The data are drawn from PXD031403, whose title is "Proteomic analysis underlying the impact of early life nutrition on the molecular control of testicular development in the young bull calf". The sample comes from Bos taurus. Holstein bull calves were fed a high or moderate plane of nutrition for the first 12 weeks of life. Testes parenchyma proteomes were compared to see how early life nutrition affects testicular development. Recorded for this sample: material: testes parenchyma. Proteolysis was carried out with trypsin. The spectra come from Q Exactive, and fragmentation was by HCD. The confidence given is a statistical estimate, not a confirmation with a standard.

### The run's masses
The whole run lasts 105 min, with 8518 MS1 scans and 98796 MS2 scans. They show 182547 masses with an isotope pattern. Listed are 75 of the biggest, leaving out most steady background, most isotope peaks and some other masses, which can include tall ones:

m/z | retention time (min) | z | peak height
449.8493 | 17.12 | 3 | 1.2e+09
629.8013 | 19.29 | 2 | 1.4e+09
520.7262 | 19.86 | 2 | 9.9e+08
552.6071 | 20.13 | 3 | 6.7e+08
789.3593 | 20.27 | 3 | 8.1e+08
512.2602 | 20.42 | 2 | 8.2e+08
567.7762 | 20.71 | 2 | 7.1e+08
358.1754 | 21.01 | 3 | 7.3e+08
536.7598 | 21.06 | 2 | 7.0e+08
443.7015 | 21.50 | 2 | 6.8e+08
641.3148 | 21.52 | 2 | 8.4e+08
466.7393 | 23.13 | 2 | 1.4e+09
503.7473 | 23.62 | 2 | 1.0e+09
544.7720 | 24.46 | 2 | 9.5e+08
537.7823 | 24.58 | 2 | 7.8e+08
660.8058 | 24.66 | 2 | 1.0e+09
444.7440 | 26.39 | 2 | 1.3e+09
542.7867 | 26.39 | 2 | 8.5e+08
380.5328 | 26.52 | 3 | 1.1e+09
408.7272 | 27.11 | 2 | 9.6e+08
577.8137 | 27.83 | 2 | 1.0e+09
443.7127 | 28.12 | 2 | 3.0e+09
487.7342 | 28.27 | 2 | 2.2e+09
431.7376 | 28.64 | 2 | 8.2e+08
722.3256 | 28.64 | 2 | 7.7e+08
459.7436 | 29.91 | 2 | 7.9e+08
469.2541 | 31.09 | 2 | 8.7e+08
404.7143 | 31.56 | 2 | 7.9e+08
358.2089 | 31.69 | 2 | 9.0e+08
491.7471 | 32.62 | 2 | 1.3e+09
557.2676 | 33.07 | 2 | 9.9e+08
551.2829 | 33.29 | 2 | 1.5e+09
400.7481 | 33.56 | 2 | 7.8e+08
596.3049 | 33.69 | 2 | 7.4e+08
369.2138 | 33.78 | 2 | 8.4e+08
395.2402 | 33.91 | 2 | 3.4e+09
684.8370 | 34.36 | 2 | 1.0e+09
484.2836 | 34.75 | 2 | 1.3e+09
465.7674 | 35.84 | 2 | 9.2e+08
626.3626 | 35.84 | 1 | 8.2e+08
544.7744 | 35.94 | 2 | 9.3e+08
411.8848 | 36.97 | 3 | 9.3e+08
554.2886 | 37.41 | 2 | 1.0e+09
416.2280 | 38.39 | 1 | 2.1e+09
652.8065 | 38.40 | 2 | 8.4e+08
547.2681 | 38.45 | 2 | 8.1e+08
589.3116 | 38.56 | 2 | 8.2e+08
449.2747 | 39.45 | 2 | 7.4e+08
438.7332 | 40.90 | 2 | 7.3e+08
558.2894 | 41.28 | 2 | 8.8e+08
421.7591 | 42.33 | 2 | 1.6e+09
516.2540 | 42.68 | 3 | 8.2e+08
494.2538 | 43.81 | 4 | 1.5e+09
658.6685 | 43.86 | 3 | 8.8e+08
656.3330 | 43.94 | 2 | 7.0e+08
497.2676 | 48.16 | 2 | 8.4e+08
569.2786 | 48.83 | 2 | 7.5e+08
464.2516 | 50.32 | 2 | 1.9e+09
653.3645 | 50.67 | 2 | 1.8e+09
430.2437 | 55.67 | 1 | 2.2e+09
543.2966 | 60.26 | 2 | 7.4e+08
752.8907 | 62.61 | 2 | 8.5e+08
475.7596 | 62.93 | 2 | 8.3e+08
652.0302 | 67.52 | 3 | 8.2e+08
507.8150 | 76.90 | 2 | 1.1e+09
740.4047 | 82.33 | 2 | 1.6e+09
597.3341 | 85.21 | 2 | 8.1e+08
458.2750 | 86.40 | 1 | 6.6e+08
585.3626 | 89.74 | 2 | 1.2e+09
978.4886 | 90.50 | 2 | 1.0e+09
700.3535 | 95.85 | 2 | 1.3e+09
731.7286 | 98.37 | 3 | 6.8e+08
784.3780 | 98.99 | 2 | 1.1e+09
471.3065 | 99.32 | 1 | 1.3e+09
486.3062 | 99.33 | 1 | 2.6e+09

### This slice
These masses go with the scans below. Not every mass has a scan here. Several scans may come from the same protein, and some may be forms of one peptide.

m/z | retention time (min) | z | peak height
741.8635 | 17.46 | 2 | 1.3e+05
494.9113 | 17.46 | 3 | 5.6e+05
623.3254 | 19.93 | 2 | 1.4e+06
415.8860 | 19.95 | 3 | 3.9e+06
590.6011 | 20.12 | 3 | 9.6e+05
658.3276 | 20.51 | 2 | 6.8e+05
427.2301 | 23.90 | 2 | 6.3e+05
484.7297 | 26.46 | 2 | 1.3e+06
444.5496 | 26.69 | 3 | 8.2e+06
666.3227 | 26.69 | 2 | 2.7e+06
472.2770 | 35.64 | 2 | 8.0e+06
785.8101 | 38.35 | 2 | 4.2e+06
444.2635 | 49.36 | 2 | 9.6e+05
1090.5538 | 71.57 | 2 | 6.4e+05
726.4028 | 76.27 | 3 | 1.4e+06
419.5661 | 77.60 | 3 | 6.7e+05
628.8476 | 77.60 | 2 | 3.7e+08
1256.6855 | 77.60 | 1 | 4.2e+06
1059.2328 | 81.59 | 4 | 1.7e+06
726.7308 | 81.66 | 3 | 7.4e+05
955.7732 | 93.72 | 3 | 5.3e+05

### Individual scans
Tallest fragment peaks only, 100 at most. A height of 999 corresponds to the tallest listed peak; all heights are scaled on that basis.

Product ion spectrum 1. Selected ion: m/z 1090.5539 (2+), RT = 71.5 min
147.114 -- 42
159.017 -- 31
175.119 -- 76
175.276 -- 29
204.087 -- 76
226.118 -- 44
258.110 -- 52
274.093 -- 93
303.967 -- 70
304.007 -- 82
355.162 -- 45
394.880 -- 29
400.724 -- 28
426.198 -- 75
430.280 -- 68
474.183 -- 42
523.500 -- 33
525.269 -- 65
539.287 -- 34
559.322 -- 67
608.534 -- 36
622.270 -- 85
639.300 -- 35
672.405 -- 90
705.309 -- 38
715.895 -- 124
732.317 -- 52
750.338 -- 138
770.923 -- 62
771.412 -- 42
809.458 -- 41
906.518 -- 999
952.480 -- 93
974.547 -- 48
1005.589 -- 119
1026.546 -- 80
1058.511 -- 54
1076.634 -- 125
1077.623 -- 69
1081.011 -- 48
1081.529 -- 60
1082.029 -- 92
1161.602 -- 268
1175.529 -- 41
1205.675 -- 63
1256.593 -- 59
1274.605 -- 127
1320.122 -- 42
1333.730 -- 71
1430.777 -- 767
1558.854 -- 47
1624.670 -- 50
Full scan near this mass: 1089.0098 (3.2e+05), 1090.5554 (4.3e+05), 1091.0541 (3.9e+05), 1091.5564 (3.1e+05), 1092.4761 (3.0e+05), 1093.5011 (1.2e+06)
Putative peptide: LYSEEQPQEAVPHLEAALR (prob. 0.99)
Protein: procollagen-proline 3-dioxygenase (P3H1, A4FUY3)
Marked peaks:
ion	m/z
y1	175.12
int(QP)	226.12
int(EQ)	258.11
int(EQP)	355.16
int(PQEA)	426.20
y4	430.28
int(SEEQ)	474.18
int(PQEAV)	525.27
y5	559.32
b5	622.27
y6	672.41
y13 2+	715.90
b6-H2O	732.32
b6	750.34
y14-H2O 2+	770.92
y14-NH3 2+	771.41
y7	809.46
y8	906.52
y17 2+	952.48
y9	1005.59
y10	1076.63
parent-H2O 2+	1081.53
parent-NH3 2+	1082.03
b10	1175.53
y11	1205.68
b11-H2O	1256.59
b11	1274.61
y12	1333.73
y13	1430.78
y14	1558.85

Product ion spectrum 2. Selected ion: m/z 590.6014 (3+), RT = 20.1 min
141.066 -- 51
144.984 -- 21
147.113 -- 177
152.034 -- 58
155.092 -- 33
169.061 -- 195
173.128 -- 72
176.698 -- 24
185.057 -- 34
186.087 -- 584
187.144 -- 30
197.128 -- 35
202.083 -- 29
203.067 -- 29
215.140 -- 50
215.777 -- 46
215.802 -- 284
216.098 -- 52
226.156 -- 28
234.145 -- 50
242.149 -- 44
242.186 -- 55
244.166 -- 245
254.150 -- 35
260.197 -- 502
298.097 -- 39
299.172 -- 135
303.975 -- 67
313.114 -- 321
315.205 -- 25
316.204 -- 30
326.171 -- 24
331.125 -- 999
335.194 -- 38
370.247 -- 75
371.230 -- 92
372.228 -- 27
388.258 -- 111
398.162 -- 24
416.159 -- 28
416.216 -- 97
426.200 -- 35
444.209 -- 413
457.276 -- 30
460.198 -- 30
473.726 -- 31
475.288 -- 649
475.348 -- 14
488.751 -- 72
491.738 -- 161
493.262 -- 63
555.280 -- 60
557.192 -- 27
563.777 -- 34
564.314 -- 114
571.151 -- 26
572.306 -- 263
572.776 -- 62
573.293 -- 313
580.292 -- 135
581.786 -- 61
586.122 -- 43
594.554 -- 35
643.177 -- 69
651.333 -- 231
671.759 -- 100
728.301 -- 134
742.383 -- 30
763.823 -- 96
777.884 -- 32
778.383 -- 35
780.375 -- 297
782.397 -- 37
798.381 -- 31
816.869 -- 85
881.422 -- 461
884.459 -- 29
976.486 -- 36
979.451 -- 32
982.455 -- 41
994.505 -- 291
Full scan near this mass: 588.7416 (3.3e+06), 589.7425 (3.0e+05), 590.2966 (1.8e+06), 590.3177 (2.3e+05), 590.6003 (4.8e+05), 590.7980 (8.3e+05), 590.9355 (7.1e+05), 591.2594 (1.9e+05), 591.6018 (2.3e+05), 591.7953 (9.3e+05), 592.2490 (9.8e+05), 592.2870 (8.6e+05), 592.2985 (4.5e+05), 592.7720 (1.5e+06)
Putative peptide: HC(cam)DDDARTENGALAPK (prob. 0.90)
Protein: Zinc finger protein 24 (ZNF24, A0ABI0NTK4)
Marked peaks:
ion	m/z
y1	147.11
y2-H2O	226.16
y2	244.17
b2	298.10
y3	315.21
y11 2+	564.31
b5	643.18
b12 2+	671.76
b13 2+	728.30
b14 2+	763.82
y15 2+	816.87
Likely co-fragmented peptide: GQLTEASSATSK, charge 2, m/z 590.30; its peaks: b2 186.09, y2 234.15, b3 299.17, y3 335.19, y5 493.26, y6 580.29, y7 651.33, y8 780.38, y9 881.42, y10 994.51

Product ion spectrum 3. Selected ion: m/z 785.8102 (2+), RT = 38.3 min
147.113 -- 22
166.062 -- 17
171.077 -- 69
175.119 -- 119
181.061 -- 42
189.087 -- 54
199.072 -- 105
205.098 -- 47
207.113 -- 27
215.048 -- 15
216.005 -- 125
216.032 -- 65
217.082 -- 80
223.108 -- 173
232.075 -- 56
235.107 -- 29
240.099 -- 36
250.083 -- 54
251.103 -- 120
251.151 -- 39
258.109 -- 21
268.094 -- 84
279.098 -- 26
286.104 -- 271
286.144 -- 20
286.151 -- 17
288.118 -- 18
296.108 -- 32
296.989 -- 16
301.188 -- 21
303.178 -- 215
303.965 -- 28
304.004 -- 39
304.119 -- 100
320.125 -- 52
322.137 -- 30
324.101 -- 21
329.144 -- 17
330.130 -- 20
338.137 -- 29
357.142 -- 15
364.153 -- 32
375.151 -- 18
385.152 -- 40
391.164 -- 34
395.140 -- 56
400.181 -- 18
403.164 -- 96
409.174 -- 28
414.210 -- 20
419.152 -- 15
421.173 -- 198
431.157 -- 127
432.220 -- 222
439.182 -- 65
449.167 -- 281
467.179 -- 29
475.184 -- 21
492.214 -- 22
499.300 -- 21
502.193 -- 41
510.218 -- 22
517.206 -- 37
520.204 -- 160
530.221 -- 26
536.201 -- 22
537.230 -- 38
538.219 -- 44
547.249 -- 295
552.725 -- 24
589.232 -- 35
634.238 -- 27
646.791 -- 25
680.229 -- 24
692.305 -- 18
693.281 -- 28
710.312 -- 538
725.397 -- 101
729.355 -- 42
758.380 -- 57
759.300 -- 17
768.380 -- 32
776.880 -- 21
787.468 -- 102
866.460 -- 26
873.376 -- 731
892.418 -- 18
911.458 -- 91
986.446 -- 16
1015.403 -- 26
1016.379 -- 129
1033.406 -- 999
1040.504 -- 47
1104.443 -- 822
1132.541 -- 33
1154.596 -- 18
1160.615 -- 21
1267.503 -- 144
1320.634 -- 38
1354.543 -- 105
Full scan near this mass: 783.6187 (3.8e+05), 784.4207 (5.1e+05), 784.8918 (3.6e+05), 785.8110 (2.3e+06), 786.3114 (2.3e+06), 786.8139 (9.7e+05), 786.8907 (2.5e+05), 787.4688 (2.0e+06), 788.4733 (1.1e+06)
Putative peptide: ESSYAC(cam)YYDEQR (prob. 0.99)
Protein: Legumain (LGMN, Q95M12)
Marked peaks:
ion	m/z
y1	175.12
a2	189.09
b2-H2O	199.07
int(YA-CO)	207.11
b2	217.08
int(SY-CO)	223.11
int(AC(cam))	232.08
int(YA)	235.11
int(EQ-H2O)	240.10
int(SY)	251.10
int(EQ)	258.11
int(YD)	279.10
b3-H2O	286.10
y2-NH3	286.15
int(C(cam)Y-CO)	296.11
y2	303.18
int(SSY-H2O)	320.13
int(C(cam)Y)	324.10
int(SSY)	338.14
int(YAC(cam))	395.14
int(SSYA)	409.17
y3-H2O	414.21
y3	432.22
a4	439.18
b4-H2O	449.17
b4	467.18
a5	510.22
y7 2+	517.21
b5-H2O	520.20
y4-NH3	530.22
int(YDEQ)	536.20
b5	538.22
y4	547.25
y8 2+	552.73
b6-H2O	680.23
y5-H2O	692.31
y5-NH3	693.28
y5	710.31
y6	873.38
y7-H2O	1015.40
y7-NH3	1016.38
y7	1033.41
y8	1104.44
y9	1267.50
y10	1354.54

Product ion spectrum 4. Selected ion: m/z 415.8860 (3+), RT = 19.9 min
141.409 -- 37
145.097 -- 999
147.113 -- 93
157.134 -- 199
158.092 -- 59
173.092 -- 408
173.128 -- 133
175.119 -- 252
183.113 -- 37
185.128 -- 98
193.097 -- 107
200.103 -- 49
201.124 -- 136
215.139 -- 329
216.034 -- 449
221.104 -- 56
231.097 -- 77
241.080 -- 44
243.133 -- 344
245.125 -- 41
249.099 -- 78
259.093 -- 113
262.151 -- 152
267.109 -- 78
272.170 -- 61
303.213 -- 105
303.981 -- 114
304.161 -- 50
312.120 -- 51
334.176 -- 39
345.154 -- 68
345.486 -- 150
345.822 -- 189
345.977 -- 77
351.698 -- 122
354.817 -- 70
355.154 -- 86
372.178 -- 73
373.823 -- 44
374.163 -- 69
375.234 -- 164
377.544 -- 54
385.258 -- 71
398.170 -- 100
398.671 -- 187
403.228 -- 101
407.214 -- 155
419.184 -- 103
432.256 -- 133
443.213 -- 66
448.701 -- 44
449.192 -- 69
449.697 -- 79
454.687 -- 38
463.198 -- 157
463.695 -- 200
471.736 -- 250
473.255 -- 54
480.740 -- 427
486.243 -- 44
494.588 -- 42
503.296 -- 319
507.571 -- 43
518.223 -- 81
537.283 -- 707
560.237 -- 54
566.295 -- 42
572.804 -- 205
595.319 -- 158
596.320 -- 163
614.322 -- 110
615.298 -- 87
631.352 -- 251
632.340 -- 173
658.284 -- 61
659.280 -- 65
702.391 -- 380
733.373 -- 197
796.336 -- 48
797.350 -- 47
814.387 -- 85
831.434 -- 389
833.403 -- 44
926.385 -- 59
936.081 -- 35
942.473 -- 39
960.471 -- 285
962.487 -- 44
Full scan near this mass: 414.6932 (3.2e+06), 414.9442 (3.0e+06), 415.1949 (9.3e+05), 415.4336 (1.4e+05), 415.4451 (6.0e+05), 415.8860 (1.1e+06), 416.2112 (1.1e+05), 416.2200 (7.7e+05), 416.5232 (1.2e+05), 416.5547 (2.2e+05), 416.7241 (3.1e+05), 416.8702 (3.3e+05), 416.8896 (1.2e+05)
Putative peptide: TAIEEAQAERK (prob. 0.99)
Protein: procollagen-proline 3-dioxygenase (P3H1, A4FUY3)
Marked peaks:
ion	m/z
a2	145.10
y1	147.11
int(AI-CO)	157.13
b2	173.09
int(AI)	185.13
int(AQ)	200.10
int(IE-CO)	215.14
int(EE-CO)	231.10
int(EE-H2O)	241.08
int(IE)	243.13
int(EE)	259.09
y2	303.21
y6 2+	351.70
int(IEE)	372.18
y7-H2O 2+	407.21
y3	432.26
int(AIEE)	443.21
y8-H2O 2+	471.74
y8 2+	480.74
y4	503.30
y9 2+	537.28
y10 2+	572.80
y5-NH3	614.32
b6	615.30
y5	631.35
y6	702.39
b8	814.39
y7	831.43
y8-H2O	942.47
y8	960.47

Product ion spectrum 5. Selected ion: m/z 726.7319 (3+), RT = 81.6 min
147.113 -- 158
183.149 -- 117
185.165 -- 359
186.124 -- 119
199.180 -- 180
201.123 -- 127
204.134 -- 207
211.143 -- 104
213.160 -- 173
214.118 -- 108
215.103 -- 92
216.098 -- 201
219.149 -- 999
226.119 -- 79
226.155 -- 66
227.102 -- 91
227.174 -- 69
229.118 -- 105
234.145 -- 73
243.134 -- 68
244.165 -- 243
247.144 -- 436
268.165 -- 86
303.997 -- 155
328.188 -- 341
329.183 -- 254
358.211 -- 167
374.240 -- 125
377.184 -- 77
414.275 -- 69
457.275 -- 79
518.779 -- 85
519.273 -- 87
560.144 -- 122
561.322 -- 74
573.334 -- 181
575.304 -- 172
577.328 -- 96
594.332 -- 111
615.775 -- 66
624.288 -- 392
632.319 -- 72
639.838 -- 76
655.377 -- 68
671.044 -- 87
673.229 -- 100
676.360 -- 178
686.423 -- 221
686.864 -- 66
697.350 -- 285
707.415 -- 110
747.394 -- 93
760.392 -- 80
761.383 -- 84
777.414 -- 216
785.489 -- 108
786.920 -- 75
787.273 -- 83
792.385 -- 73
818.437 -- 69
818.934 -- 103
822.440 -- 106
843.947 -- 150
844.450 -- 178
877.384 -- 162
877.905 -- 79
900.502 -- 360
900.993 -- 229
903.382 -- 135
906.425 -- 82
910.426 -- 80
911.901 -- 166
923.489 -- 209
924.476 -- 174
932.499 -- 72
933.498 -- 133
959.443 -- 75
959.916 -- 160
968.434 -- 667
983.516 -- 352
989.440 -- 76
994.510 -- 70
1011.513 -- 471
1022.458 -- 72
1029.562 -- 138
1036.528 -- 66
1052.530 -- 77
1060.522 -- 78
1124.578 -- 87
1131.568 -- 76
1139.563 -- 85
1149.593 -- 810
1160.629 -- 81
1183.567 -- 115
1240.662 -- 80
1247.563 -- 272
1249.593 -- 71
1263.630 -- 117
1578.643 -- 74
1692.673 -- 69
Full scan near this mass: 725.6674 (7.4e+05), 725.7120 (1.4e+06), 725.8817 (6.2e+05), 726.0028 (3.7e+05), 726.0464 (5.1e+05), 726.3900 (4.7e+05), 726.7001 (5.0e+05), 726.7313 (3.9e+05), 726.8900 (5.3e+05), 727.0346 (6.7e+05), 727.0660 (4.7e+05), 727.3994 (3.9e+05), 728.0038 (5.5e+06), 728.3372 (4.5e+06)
Putative peptide: VISELHGK(cm)NIEDVIAQGIGK (prob. 0.70) or something else (prob. 0.30)
Protein: Large ribosomal subunit protein P2 (RPLP2, P42899), if the peptide is right
Marked peaks:
ion	m/z
y1	147.11
a2	185.17
y2-H2O	186.12
y2	204.13
b2	213.16
y4	374.24
b9 2+	518.78
y6	573.33
b11 2+	639.84
y7	686.42
b12 2+	697.35
y8	785.49
y15 2+	818.93
y9	900.50
y18 2+	983.52
y10	1029.56
b9	1036.53

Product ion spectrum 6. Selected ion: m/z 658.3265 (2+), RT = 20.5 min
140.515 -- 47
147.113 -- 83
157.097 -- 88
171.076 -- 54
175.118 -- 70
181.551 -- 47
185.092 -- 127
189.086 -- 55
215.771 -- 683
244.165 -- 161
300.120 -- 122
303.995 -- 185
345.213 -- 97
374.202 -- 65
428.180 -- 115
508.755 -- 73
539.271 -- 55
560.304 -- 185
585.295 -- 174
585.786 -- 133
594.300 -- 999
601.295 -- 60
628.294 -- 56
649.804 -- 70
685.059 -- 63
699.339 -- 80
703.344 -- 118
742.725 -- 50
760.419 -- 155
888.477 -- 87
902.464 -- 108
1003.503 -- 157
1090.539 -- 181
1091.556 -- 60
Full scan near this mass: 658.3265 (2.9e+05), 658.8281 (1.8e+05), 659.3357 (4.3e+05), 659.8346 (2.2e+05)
Putative peptide: GAPSDQTVSQTPK (prob. 0.99)
Protein: Zinc finger and BTB domain-containing protein 38 (ZBTB38, F1ME21)
Marked peaks:
ion	m/z
y1	147.11
int(PS-CO)	157.10
int(PS)	185.09
y2	244.17
int(PSD)	300.12
y3	345.21
b5	428.18
y5	560.30
y11-H2O 2+	585.30
y11-NH3 2+	585.79
y11 2+	594.30
int(PSDQTV)	628.29
y7	760.42
y8	888.48
y9	1003.50
y10	1090.54

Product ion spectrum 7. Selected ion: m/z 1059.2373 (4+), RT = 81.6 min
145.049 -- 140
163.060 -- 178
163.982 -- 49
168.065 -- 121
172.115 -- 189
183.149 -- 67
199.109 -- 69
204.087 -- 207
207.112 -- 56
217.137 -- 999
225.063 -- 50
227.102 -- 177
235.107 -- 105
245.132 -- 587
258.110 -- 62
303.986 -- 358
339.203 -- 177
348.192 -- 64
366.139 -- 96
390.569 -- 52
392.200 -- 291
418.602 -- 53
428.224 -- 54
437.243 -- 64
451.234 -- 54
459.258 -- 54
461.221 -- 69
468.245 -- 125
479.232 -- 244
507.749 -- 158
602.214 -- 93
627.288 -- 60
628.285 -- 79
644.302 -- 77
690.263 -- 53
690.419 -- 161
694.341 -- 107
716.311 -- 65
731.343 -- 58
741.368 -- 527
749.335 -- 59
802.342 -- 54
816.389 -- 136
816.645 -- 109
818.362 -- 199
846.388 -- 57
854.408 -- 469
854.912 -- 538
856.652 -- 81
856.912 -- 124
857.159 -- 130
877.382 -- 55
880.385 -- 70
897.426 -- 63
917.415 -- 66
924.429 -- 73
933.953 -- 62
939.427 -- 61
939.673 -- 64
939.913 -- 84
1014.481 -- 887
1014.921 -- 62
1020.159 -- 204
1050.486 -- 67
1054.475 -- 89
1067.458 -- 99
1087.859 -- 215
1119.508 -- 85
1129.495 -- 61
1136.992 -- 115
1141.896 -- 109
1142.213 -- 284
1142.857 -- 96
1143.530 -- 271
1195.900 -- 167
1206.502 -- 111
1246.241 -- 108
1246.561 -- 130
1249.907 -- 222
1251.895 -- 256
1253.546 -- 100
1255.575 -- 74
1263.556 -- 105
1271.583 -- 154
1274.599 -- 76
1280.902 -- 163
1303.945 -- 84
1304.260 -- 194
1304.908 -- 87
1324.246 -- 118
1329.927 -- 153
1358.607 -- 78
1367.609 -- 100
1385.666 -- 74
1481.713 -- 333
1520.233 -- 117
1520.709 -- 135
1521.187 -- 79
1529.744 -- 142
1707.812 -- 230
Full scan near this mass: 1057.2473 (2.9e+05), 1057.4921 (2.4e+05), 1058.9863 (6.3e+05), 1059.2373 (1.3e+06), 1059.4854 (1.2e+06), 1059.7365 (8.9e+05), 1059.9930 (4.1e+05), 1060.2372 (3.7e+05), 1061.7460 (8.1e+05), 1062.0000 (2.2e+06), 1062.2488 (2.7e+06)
Putative peptide: MLFSPEEMDLPHEQPQEAQEGTPEPLQEPVSSSESGHK isolated at M+2 (prob. 0.90)
Protein: procollagen-proline 3-dioxygenase (P3H1, A4FUY3)
Marked peaks:
ion	m/z
int(TP)	199.11
int(FS-CO)	207.11
a2	217.14
int(PE)	227.10
int(FS)	235.11
b2	245.13
int(EQ)	258.11
int(PLQ)	339.20
int(LFS)	348.19
b3	392.20
y4	428.22
a4	451.23
b4-H2O	461.22
int(EPLQ)	468.25
b4	479.23
y10 2+	507.75
int(PEEMD)	602.21
y12-H2O 2+	627.29
y6	644.30
int(PEPLQE)	694.34
y7	731.34
y14 2+	741.37
y8	818.36
y16 2+	854.41
y16 2+ M+1	854.91
y9	917.42
y18-H2O 2+	924.43
y10	1014.48
parent-NH3 4+	1054.48
b19 2+	1119.51
y11	1143.53
y34 3+	1251.90
y12	1271.58
y24 2+	1274.60
y35 3+	1280.90
y36 3+	1329.93
y37 3+	1367.61
y14	1481.71
y16	1707.81

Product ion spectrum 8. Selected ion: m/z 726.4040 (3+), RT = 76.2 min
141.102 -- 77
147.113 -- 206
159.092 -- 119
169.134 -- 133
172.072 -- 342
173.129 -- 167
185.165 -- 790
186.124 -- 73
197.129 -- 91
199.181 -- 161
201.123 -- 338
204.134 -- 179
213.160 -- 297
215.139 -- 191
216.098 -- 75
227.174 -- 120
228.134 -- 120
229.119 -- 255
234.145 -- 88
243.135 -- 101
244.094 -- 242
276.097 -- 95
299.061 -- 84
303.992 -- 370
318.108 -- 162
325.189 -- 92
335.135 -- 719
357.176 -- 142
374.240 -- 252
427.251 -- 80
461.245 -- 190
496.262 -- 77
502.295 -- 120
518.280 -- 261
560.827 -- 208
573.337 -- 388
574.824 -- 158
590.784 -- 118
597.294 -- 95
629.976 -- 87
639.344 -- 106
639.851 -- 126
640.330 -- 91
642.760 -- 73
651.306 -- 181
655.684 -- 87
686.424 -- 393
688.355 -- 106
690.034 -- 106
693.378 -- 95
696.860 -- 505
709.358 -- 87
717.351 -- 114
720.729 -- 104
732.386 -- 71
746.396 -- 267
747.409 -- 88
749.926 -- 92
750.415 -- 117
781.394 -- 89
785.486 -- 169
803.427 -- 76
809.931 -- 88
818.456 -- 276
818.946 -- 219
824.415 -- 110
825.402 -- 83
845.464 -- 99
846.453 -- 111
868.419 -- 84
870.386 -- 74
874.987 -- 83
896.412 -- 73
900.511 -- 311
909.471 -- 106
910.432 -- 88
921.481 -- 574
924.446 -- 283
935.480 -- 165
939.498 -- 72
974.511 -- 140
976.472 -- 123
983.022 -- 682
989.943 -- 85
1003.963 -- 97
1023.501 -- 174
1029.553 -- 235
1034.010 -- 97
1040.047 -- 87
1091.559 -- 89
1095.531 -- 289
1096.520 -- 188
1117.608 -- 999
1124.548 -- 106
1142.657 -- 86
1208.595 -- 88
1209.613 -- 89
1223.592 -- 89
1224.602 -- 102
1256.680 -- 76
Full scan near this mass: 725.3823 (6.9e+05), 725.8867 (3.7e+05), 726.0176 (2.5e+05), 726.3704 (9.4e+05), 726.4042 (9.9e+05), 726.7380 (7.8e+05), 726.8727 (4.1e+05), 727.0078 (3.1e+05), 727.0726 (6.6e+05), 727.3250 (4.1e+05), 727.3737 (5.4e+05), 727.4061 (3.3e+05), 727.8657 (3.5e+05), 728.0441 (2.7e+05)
Putative peptide: VISELHGK(cam)NIEDVIAQGIGK (prob. 0.65) or VISELH(cam)GKNIEDVIAQGIGK (prob. 0.05) or something else (prob. 0.30)
Protein: Large ribosomal subunit protein P2 (RPLP2, P42899), if the peptide is right
Marked peaks (first sequence):
ion	m/z
y1	147.11
a2	185.17
y2-H2O	186.12
y2	204.13
b2	213.16
int(GIG)	228.13
y5-NH3 2+	243.14
int(NIE)	357.18
y4	374.24
y5	502.30
b9 2+	518.28
y6	573.34
b10 2+	574.82
b11 2+	639.34
b11 2+ M+1	639.85
y18 3+	655.68
y7	686.42
b12-NH3 2+	688.36
y19 3+	693.38
b12 2+	696.86
parent-NH3 3+	720.73
b13 2+	746.40
y14 2+	749.93
y8	785.49
y15-NH3 2+	809.93
y15 2+	818.46
y16 2+	874.99
y9	900.51
y17 2+	939.50
y18-NH3 2+	974.51
y18 2+	983.02
y10	1029.55
y11	1142.66
y12	1256.68

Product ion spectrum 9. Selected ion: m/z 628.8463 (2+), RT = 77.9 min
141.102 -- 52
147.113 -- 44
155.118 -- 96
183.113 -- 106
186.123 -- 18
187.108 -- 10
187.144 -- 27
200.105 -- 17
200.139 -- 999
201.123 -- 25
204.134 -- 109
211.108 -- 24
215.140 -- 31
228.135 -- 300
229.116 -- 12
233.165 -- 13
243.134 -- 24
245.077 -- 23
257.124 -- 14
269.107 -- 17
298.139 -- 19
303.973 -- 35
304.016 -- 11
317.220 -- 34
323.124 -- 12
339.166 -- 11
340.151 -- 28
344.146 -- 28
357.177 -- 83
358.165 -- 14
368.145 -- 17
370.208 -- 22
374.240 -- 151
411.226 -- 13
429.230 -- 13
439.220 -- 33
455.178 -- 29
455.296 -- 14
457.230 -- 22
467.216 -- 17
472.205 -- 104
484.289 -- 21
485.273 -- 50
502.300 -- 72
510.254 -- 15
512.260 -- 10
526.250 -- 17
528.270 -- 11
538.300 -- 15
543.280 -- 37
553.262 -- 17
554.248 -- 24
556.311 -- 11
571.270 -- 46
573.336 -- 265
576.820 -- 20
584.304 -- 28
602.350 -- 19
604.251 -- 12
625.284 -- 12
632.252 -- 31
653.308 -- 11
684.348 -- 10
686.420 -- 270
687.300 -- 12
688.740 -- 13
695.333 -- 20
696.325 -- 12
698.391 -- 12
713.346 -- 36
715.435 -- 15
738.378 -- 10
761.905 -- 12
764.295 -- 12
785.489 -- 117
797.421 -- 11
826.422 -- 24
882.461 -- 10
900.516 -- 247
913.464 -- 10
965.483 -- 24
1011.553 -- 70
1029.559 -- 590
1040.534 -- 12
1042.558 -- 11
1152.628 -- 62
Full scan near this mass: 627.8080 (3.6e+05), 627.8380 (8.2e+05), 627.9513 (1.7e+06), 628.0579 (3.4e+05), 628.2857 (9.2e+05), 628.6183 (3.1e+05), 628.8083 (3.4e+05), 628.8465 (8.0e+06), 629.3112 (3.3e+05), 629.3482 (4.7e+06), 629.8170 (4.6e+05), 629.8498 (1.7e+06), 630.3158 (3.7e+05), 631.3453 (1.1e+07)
Putative peptide: NIEDVIAQGIGK (prob. 0.99)
Protein: Large ribosomal subunit protein P2 (RPLP2, P42899)
Marked peaks:
ion	m/z
y1	147.11
y2-H2O	186.12
y2-NH3	187.11
int(AQ)	200.11
a2	200.14
y2	204.13
b2-NH3	211.11
int(IE-CO)	215.14
b2	228.14
int(IE)	243.13
int(ED)	245.08
int(AQG)	257.12
y3	317.22
b3-H2O	339.17
b3-NH3	340.15
int(EDV)	344.15
b3	357.18
int(IAQG)	370.21
y4	374.24
b4-NH3	455.18
int(IEDV)	457.23
b4	472.21
y5-NH3	485.27
y5	502.30
a5	543.28
b5-H2O	553.26
b5-NH3	554.25
y6-NH3	556.31
b5	571.27
y6	573.34
y7	686.42
y8	785.49
y9	900.52
y10-H2O	1011.55
y10	1029.56

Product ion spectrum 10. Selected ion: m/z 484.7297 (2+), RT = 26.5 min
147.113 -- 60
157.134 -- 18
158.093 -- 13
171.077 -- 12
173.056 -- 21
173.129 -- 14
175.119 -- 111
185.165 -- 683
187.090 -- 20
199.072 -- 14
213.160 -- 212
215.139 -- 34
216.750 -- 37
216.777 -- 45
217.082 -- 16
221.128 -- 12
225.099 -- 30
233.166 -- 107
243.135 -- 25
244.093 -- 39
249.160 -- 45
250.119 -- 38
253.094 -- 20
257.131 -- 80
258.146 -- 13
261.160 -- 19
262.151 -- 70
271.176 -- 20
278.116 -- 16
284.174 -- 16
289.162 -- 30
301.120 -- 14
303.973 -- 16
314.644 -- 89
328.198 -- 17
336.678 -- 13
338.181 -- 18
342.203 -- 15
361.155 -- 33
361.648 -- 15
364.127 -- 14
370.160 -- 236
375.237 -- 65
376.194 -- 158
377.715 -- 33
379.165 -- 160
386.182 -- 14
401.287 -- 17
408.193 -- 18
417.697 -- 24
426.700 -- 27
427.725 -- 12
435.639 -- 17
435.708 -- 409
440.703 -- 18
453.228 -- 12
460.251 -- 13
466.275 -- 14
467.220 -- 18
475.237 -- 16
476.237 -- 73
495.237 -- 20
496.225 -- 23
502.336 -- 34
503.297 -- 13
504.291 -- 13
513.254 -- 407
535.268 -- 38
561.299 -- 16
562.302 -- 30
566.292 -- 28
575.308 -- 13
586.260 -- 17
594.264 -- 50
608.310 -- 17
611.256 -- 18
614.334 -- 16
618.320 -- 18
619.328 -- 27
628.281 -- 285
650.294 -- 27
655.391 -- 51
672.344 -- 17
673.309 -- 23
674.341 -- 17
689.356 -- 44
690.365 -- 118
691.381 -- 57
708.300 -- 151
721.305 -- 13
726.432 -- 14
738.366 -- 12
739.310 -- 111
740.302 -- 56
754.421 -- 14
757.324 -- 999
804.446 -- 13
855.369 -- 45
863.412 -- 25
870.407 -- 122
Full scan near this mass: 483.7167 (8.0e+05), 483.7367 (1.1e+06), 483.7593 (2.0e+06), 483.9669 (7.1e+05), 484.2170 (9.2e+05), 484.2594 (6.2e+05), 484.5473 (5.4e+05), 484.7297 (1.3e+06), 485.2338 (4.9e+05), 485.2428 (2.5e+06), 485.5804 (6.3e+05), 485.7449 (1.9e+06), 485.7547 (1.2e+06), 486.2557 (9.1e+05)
Putative peptide: LFNGEC(cam)TK (prob. 0.90)
Protein: Sterol-C5-desaturase (SC5D, F6RLK2)
Marked peaks:
ion	m/z
y1	147.11
a2	233.17
b2	261.16
y3	408.19
y5	594.26
y6	708.30
b6	721.31
y7	855.37
Likely co-fragmented peptide: NYADQISR, charge 2, m/z 483.74; its peaks: y1 175.12, y2 262.15, b2 278.12, y3 375.24, y4 503.30, y5 618.32, y6 689.36

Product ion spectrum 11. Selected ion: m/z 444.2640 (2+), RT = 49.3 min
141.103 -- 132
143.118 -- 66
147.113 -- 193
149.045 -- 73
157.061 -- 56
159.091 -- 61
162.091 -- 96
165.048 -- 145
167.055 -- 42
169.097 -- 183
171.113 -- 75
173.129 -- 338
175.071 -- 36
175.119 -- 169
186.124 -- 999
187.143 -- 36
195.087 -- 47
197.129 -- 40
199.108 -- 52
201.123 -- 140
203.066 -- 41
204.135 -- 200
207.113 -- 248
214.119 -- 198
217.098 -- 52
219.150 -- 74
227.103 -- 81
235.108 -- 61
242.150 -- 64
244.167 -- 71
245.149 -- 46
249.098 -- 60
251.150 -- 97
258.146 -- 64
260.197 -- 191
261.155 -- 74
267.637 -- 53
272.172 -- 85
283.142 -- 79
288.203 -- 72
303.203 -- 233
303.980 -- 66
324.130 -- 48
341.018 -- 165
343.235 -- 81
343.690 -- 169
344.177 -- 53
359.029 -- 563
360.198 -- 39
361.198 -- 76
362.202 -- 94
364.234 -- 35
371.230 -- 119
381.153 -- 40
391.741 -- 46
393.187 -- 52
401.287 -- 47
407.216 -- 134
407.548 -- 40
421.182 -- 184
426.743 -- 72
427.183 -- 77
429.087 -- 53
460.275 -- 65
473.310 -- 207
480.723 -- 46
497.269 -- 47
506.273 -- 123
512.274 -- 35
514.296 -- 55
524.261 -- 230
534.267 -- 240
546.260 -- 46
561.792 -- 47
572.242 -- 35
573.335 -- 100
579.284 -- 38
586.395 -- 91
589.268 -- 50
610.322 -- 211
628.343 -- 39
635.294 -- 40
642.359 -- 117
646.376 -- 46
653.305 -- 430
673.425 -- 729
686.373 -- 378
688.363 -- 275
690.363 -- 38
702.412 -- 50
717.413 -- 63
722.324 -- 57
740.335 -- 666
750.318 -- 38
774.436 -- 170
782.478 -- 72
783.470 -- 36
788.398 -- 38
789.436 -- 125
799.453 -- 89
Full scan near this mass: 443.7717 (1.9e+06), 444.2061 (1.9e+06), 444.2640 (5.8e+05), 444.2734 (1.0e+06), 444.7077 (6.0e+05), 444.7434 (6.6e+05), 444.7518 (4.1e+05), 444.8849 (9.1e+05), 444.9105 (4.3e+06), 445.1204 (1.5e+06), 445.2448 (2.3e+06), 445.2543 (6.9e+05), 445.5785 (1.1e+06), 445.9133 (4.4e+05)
Putative peptide: LGALDIASK (prob. 0.90)
Protein: WD repeat-containing protein 43 (WDR43, F1MCK7)
Marked peaks:
ion	m/z
a2	143.12
y1	147.11
b2	171.11
y4-NH3 2+	201.12
b3	242.15
y5-H2O 2+	258.15
y6	646.38
y7	717.41
y8	774.44
Likely co-fragmented peptide: NVSIGIVGK, charge 2, m/z 443.77; its peaks: y2 204.14, b2 214.12, y3 303.20, y5 473.31, y6 586.40, y7 673.43

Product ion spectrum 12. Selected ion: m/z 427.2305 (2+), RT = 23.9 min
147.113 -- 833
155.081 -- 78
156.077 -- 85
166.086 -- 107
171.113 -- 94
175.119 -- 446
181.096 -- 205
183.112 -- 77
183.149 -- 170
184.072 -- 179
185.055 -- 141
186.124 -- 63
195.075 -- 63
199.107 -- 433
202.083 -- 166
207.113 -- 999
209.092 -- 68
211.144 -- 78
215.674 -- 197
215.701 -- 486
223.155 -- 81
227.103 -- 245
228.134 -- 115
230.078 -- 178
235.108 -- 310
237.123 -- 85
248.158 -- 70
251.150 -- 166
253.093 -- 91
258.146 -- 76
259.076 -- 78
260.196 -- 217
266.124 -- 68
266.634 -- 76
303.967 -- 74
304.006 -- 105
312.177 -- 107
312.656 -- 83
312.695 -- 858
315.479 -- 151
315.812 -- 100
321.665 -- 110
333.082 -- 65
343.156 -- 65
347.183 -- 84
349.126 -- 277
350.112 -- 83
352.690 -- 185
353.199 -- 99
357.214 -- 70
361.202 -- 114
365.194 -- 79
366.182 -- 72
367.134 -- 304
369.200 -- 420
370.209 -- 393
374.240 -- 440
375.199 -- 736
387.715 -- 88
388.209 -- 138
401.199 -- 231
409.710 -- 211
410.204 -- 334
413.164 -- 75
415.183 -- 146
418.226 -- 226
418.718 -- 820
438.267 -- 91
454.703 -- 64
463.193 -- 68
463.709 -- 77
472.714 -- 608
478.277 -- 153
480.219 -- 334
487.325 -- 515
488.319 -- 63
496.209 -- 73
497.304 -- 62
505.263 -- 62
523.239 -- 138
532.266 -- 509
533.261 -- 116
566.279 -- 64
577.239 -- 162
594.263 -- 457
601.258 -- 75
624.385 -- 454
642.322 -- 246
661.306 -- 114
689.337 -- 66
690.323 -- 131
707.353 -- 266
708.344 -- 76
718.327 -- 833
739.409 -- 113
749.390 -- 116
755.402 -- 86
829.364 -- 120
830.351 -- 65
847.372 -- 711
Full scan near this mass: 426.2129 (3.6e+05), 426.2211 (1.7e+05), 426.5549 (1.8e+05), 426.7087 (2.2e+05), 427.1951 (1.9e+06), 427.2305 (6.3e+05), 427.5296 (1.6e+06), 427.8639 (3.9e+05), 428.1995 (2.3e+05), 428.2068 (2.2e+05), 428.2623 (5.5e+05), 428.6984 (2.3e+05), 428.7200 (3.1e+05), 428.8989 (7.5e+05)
Putative peptide: NDHINLK (prob. 0.99)
Protein: Small ubiquitin-related modifier 2 (SUMO2, P61955) (or a close relative)
Marked peaks:
ion	m/z
y1	147.11
a2	202.08
b2	230.08
y2	260.20
y5 2+	312.70
b3-H2O	349.13
b3-NH3	350.11
y3-NH3	357.21
y6-H2O 2+	361.20
int(HIN)	365.19
b3	367.13
y6 2+	370.21
y3	374.24
parent-H2O 2+	418.23
parent-NH3 2+	418.72
b4-NH3	463.19
int(HINL)	478.28
b4	480.22
y4	487.33
b5-NH3	577.24
b5	594.26
y5	624.39
b6-H2O	689.34
b6-NH3	690.32
b6	707.35
y6	739.41

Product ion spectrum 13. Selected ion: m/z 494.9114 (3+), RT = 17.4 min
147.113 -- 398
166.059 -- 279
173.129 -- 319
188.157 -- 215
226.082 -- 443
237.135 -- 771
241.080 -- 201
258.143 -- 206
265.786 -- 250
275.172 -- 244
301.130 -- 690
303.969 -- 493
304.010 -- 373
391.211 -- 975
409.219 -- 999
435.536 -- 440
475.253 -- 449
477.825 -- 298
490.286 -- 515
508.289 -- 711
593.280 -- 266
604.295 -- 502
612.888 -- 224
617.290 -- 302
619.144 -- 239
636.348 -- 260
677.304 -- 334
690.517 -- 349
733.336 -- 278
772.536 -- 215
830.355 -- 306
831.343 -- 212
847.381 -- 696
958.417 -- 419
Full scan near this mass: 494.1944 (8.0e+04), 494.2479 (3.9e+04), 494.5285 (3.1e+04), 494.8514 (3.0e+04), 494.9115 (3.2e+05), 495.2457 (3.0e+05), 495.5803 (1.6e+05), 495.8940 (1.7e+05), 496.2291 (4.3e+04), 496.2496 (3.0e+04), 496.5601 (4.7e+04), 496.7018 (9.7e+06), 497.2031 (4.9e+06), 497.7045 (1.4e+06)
Putative peptide: HVATVQNEEEAQK (prob. 0.99)
Protein: Chromosome 16 C1orf21 homolog (C16H1orf21, A0A3Q1M5F3)
Marked peaks:
ion	m/z
y1	147.11
b2	237.14
y2-NH3	258.14
y2	275.17
b4-H2O	391.21
b4	409.22
y4	475.25
b5	508.29
y5	604.30
b6	636.35
y6	733.34
y7-NH3	830.36
y7	847.38
y8-NH3	958.42

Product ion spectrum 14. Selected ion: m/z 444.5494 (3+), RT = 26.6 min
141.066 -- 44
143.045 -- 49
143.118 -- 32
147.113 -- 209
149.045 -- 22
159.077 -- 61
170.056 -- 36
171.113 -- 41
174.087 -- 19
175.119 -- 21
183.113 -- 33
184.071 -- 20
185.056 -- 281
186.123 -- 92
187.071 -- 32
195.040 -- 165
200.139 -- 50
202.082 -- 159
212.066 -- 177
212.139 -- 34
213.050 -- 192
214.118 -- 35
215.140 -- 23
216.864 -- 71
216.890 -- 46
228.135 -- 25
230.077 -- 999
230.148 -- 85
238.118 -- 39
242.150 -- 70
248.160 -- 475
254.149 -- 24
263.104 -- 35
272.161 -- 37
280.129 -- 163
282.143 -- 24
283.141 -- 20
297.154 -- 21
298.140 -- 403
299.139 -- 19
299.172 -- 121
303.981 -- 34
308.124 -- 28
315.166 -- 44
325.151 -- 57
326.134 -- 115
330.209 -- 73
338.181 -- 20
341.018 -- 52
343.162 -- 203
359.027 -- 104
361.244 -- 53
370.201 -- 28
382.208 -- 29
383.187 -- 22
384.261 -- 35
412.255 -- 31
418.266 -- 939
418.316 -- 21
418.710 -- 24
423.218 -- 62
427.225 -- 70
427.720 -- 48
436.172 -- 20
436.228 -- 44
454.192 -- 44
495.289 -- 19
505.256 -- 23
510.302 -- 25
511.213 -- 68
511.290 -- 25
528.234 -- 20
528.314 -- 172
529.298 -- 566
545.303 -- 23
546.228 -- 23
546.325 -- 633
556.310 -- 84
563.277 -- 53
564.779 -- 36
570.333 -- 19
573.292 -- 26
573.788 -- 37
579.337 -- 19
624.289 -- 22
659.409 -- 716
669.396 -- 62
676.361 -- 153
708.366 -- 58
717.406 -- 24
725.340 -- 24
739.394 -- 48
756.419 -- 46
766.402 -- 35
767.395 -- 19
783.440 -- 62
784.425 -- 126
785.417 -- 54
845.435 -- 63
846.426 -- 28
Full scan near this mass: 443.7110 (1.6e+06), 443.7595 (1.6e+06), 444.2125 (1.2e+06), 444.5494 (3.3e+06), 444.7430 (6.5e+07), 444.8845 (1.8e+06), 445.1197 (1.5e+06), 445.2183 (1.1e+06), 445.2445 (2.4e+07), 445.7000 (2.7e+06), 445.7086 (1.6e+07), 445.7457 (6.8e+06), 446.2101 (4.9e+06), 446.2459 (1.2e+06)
Putative peptide: GENSVHEIQYR (prob. 0.90)
Protein: Scavenger receptor cysteine-rich type 1 protein M130 (CD163, A0AAF6Z6S5)
Marked peaks:
ion	m/z
a2	159.08
y1	175.12
b2	187.07
y2	338.18
y6 2+	423.22
y9-NH3 2+	564.78
y9 2+	573.29
y5	708.37
y6	845.44

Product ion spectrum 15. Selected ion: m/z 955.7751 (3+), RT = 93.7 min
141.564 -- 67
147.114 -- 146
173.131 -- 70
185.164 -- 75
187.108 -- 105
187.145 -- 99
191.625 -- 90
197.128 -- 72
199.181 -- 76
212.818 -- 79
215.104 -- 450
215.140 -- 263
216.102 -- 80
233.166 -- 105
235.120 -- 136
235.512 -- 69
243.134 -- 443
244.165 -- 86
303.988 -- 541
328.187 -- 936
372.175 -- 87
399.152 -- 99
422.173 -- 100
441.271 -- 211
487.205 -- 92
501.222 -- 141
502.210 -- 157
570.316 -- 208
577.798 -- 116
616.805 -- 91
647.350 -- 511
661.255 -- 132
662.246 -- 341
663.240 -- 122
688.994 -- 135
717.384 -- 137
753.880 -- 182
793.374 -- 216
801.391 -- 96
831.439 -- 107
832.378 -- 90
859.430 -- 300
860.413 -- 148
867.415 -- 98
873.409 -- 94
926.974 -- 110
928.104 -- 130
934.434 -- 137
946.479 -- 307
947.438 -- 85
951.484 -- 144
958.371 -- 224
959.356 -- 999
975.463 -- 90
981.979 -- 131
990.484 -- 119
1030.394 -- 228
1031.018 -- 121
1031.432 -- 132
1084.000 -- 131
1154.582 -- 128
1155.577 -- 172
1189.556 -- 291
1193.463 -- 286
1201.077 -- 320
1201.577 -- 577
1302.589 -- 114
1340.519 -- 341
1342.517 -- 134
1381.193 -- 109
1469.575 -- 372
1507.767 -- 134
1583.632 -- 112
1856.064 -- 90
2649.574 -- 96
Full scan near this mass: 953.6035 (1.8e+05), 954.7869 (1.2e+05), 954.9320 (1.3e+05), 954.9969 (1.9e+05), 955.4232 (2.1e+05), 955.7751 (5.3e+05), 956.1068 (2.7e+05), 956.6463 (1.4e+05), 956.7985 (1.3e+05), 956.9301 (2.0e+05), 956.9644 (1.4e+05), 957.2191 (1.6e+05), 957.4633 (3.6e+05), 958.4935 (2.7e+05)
Putative peptide: LEEDPDGEEGSSIPWNHLPDPEVFR isolated at M+1 (prob. 0.90)
Protein: Zinc finger protein 24 (ZNF24, A0ABI0NTK4)
Marked peaks:
ion	m/z
a2	215.14
b2	243.13
b3	372.18
b4	487.21
y5	647.35
y12 2+	753.88
y7	859.43
y17-NH3 2+	981.98
y17 2+	990.48
y21 2+	1189.56
y23-H2O 2+	1302.59

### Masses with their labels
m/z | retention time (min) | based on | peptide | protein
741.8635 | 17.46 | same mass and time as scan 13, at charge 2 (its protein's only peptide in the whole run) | HVATVQNEEEAQK | C16H1orf21 (rests on one peptide)
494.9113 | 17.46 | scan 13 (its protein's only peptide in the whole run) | HVATVQNEEEAQK | C16H1orf21 (rests on one peptide)
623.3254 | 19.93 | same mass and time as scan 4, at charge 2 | TAIEEAQAERK | P3H1
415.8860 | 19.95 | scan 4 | TAIEEAQAERK | P3H1
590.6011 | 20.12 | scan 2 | HC(cam)DDDARTENGALAPK | ZNF24
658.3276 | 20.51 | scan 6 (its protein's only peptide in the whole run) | GAPSDQTVSQTPK | ZBTB38 (rests on one peptide)
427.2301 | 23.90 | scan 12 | NDHINLK | SUMO2 (or a close relative)
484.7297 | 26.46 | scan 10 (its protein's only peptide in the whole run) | LFNGEC(cam)TK | SC5D (rests on one peptide)
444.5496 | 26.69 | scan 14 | GENSVHEIQYR | CD163
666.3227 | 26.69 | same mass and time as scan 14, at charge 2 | GENSVHEIQYR | CD163
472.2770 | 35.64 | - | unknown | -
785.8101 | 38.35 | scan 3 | ESSYAC(cam)YYDEQR | LGMN
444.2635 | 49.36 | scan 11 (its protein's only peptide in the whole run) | LGALDIASK | WDR43 (rests on one peptide)
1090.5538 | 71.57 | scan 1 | LYSEEQPQEAVPHLEAALR | P3H1
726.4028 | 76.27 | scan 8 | VISELHGK(cam)NIEDVIAQGIGK (uncertain) | RPLP2, if the peptide is right
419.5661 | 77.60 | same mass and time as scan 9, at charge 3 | NIEDVIAQGIGK | RPLP2
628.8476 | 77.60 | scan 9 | NIEDVIAQGIGK | RPLP2
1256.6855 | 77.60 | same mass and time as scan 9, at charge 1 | NIEDVIAQGIGK | RPLP2
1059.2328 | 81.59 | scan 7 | MLFSPEEMDLPHEQPQEAQEGTPEPLQEPVSSSESGHK isolated at M+2 | P3H1
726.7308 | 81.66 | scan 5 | VISELHGK(cm)NIEDVIAQGIGK (uncertain) | RPLP2, if the peptide is right
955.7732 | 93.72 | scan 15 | LEEDPDGEEGSSIPWNHLPDPEVFR isolated at M+1 | ZNF24

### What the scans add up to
- Scans 1, 4 and 7: 3 peptides of procollagen-proline 3-dioxygenase (P3H1, A4FUY3). These scans cover residues 215-233, 570-580 and 696-733 of its 736 residues.
- Scans 2 and 15: 2 peptides of Zinc finger protein 24 (ZNF24, A0ABI0NTK4). These scans cover residues 28-52 and 188-203 of its 368 residues.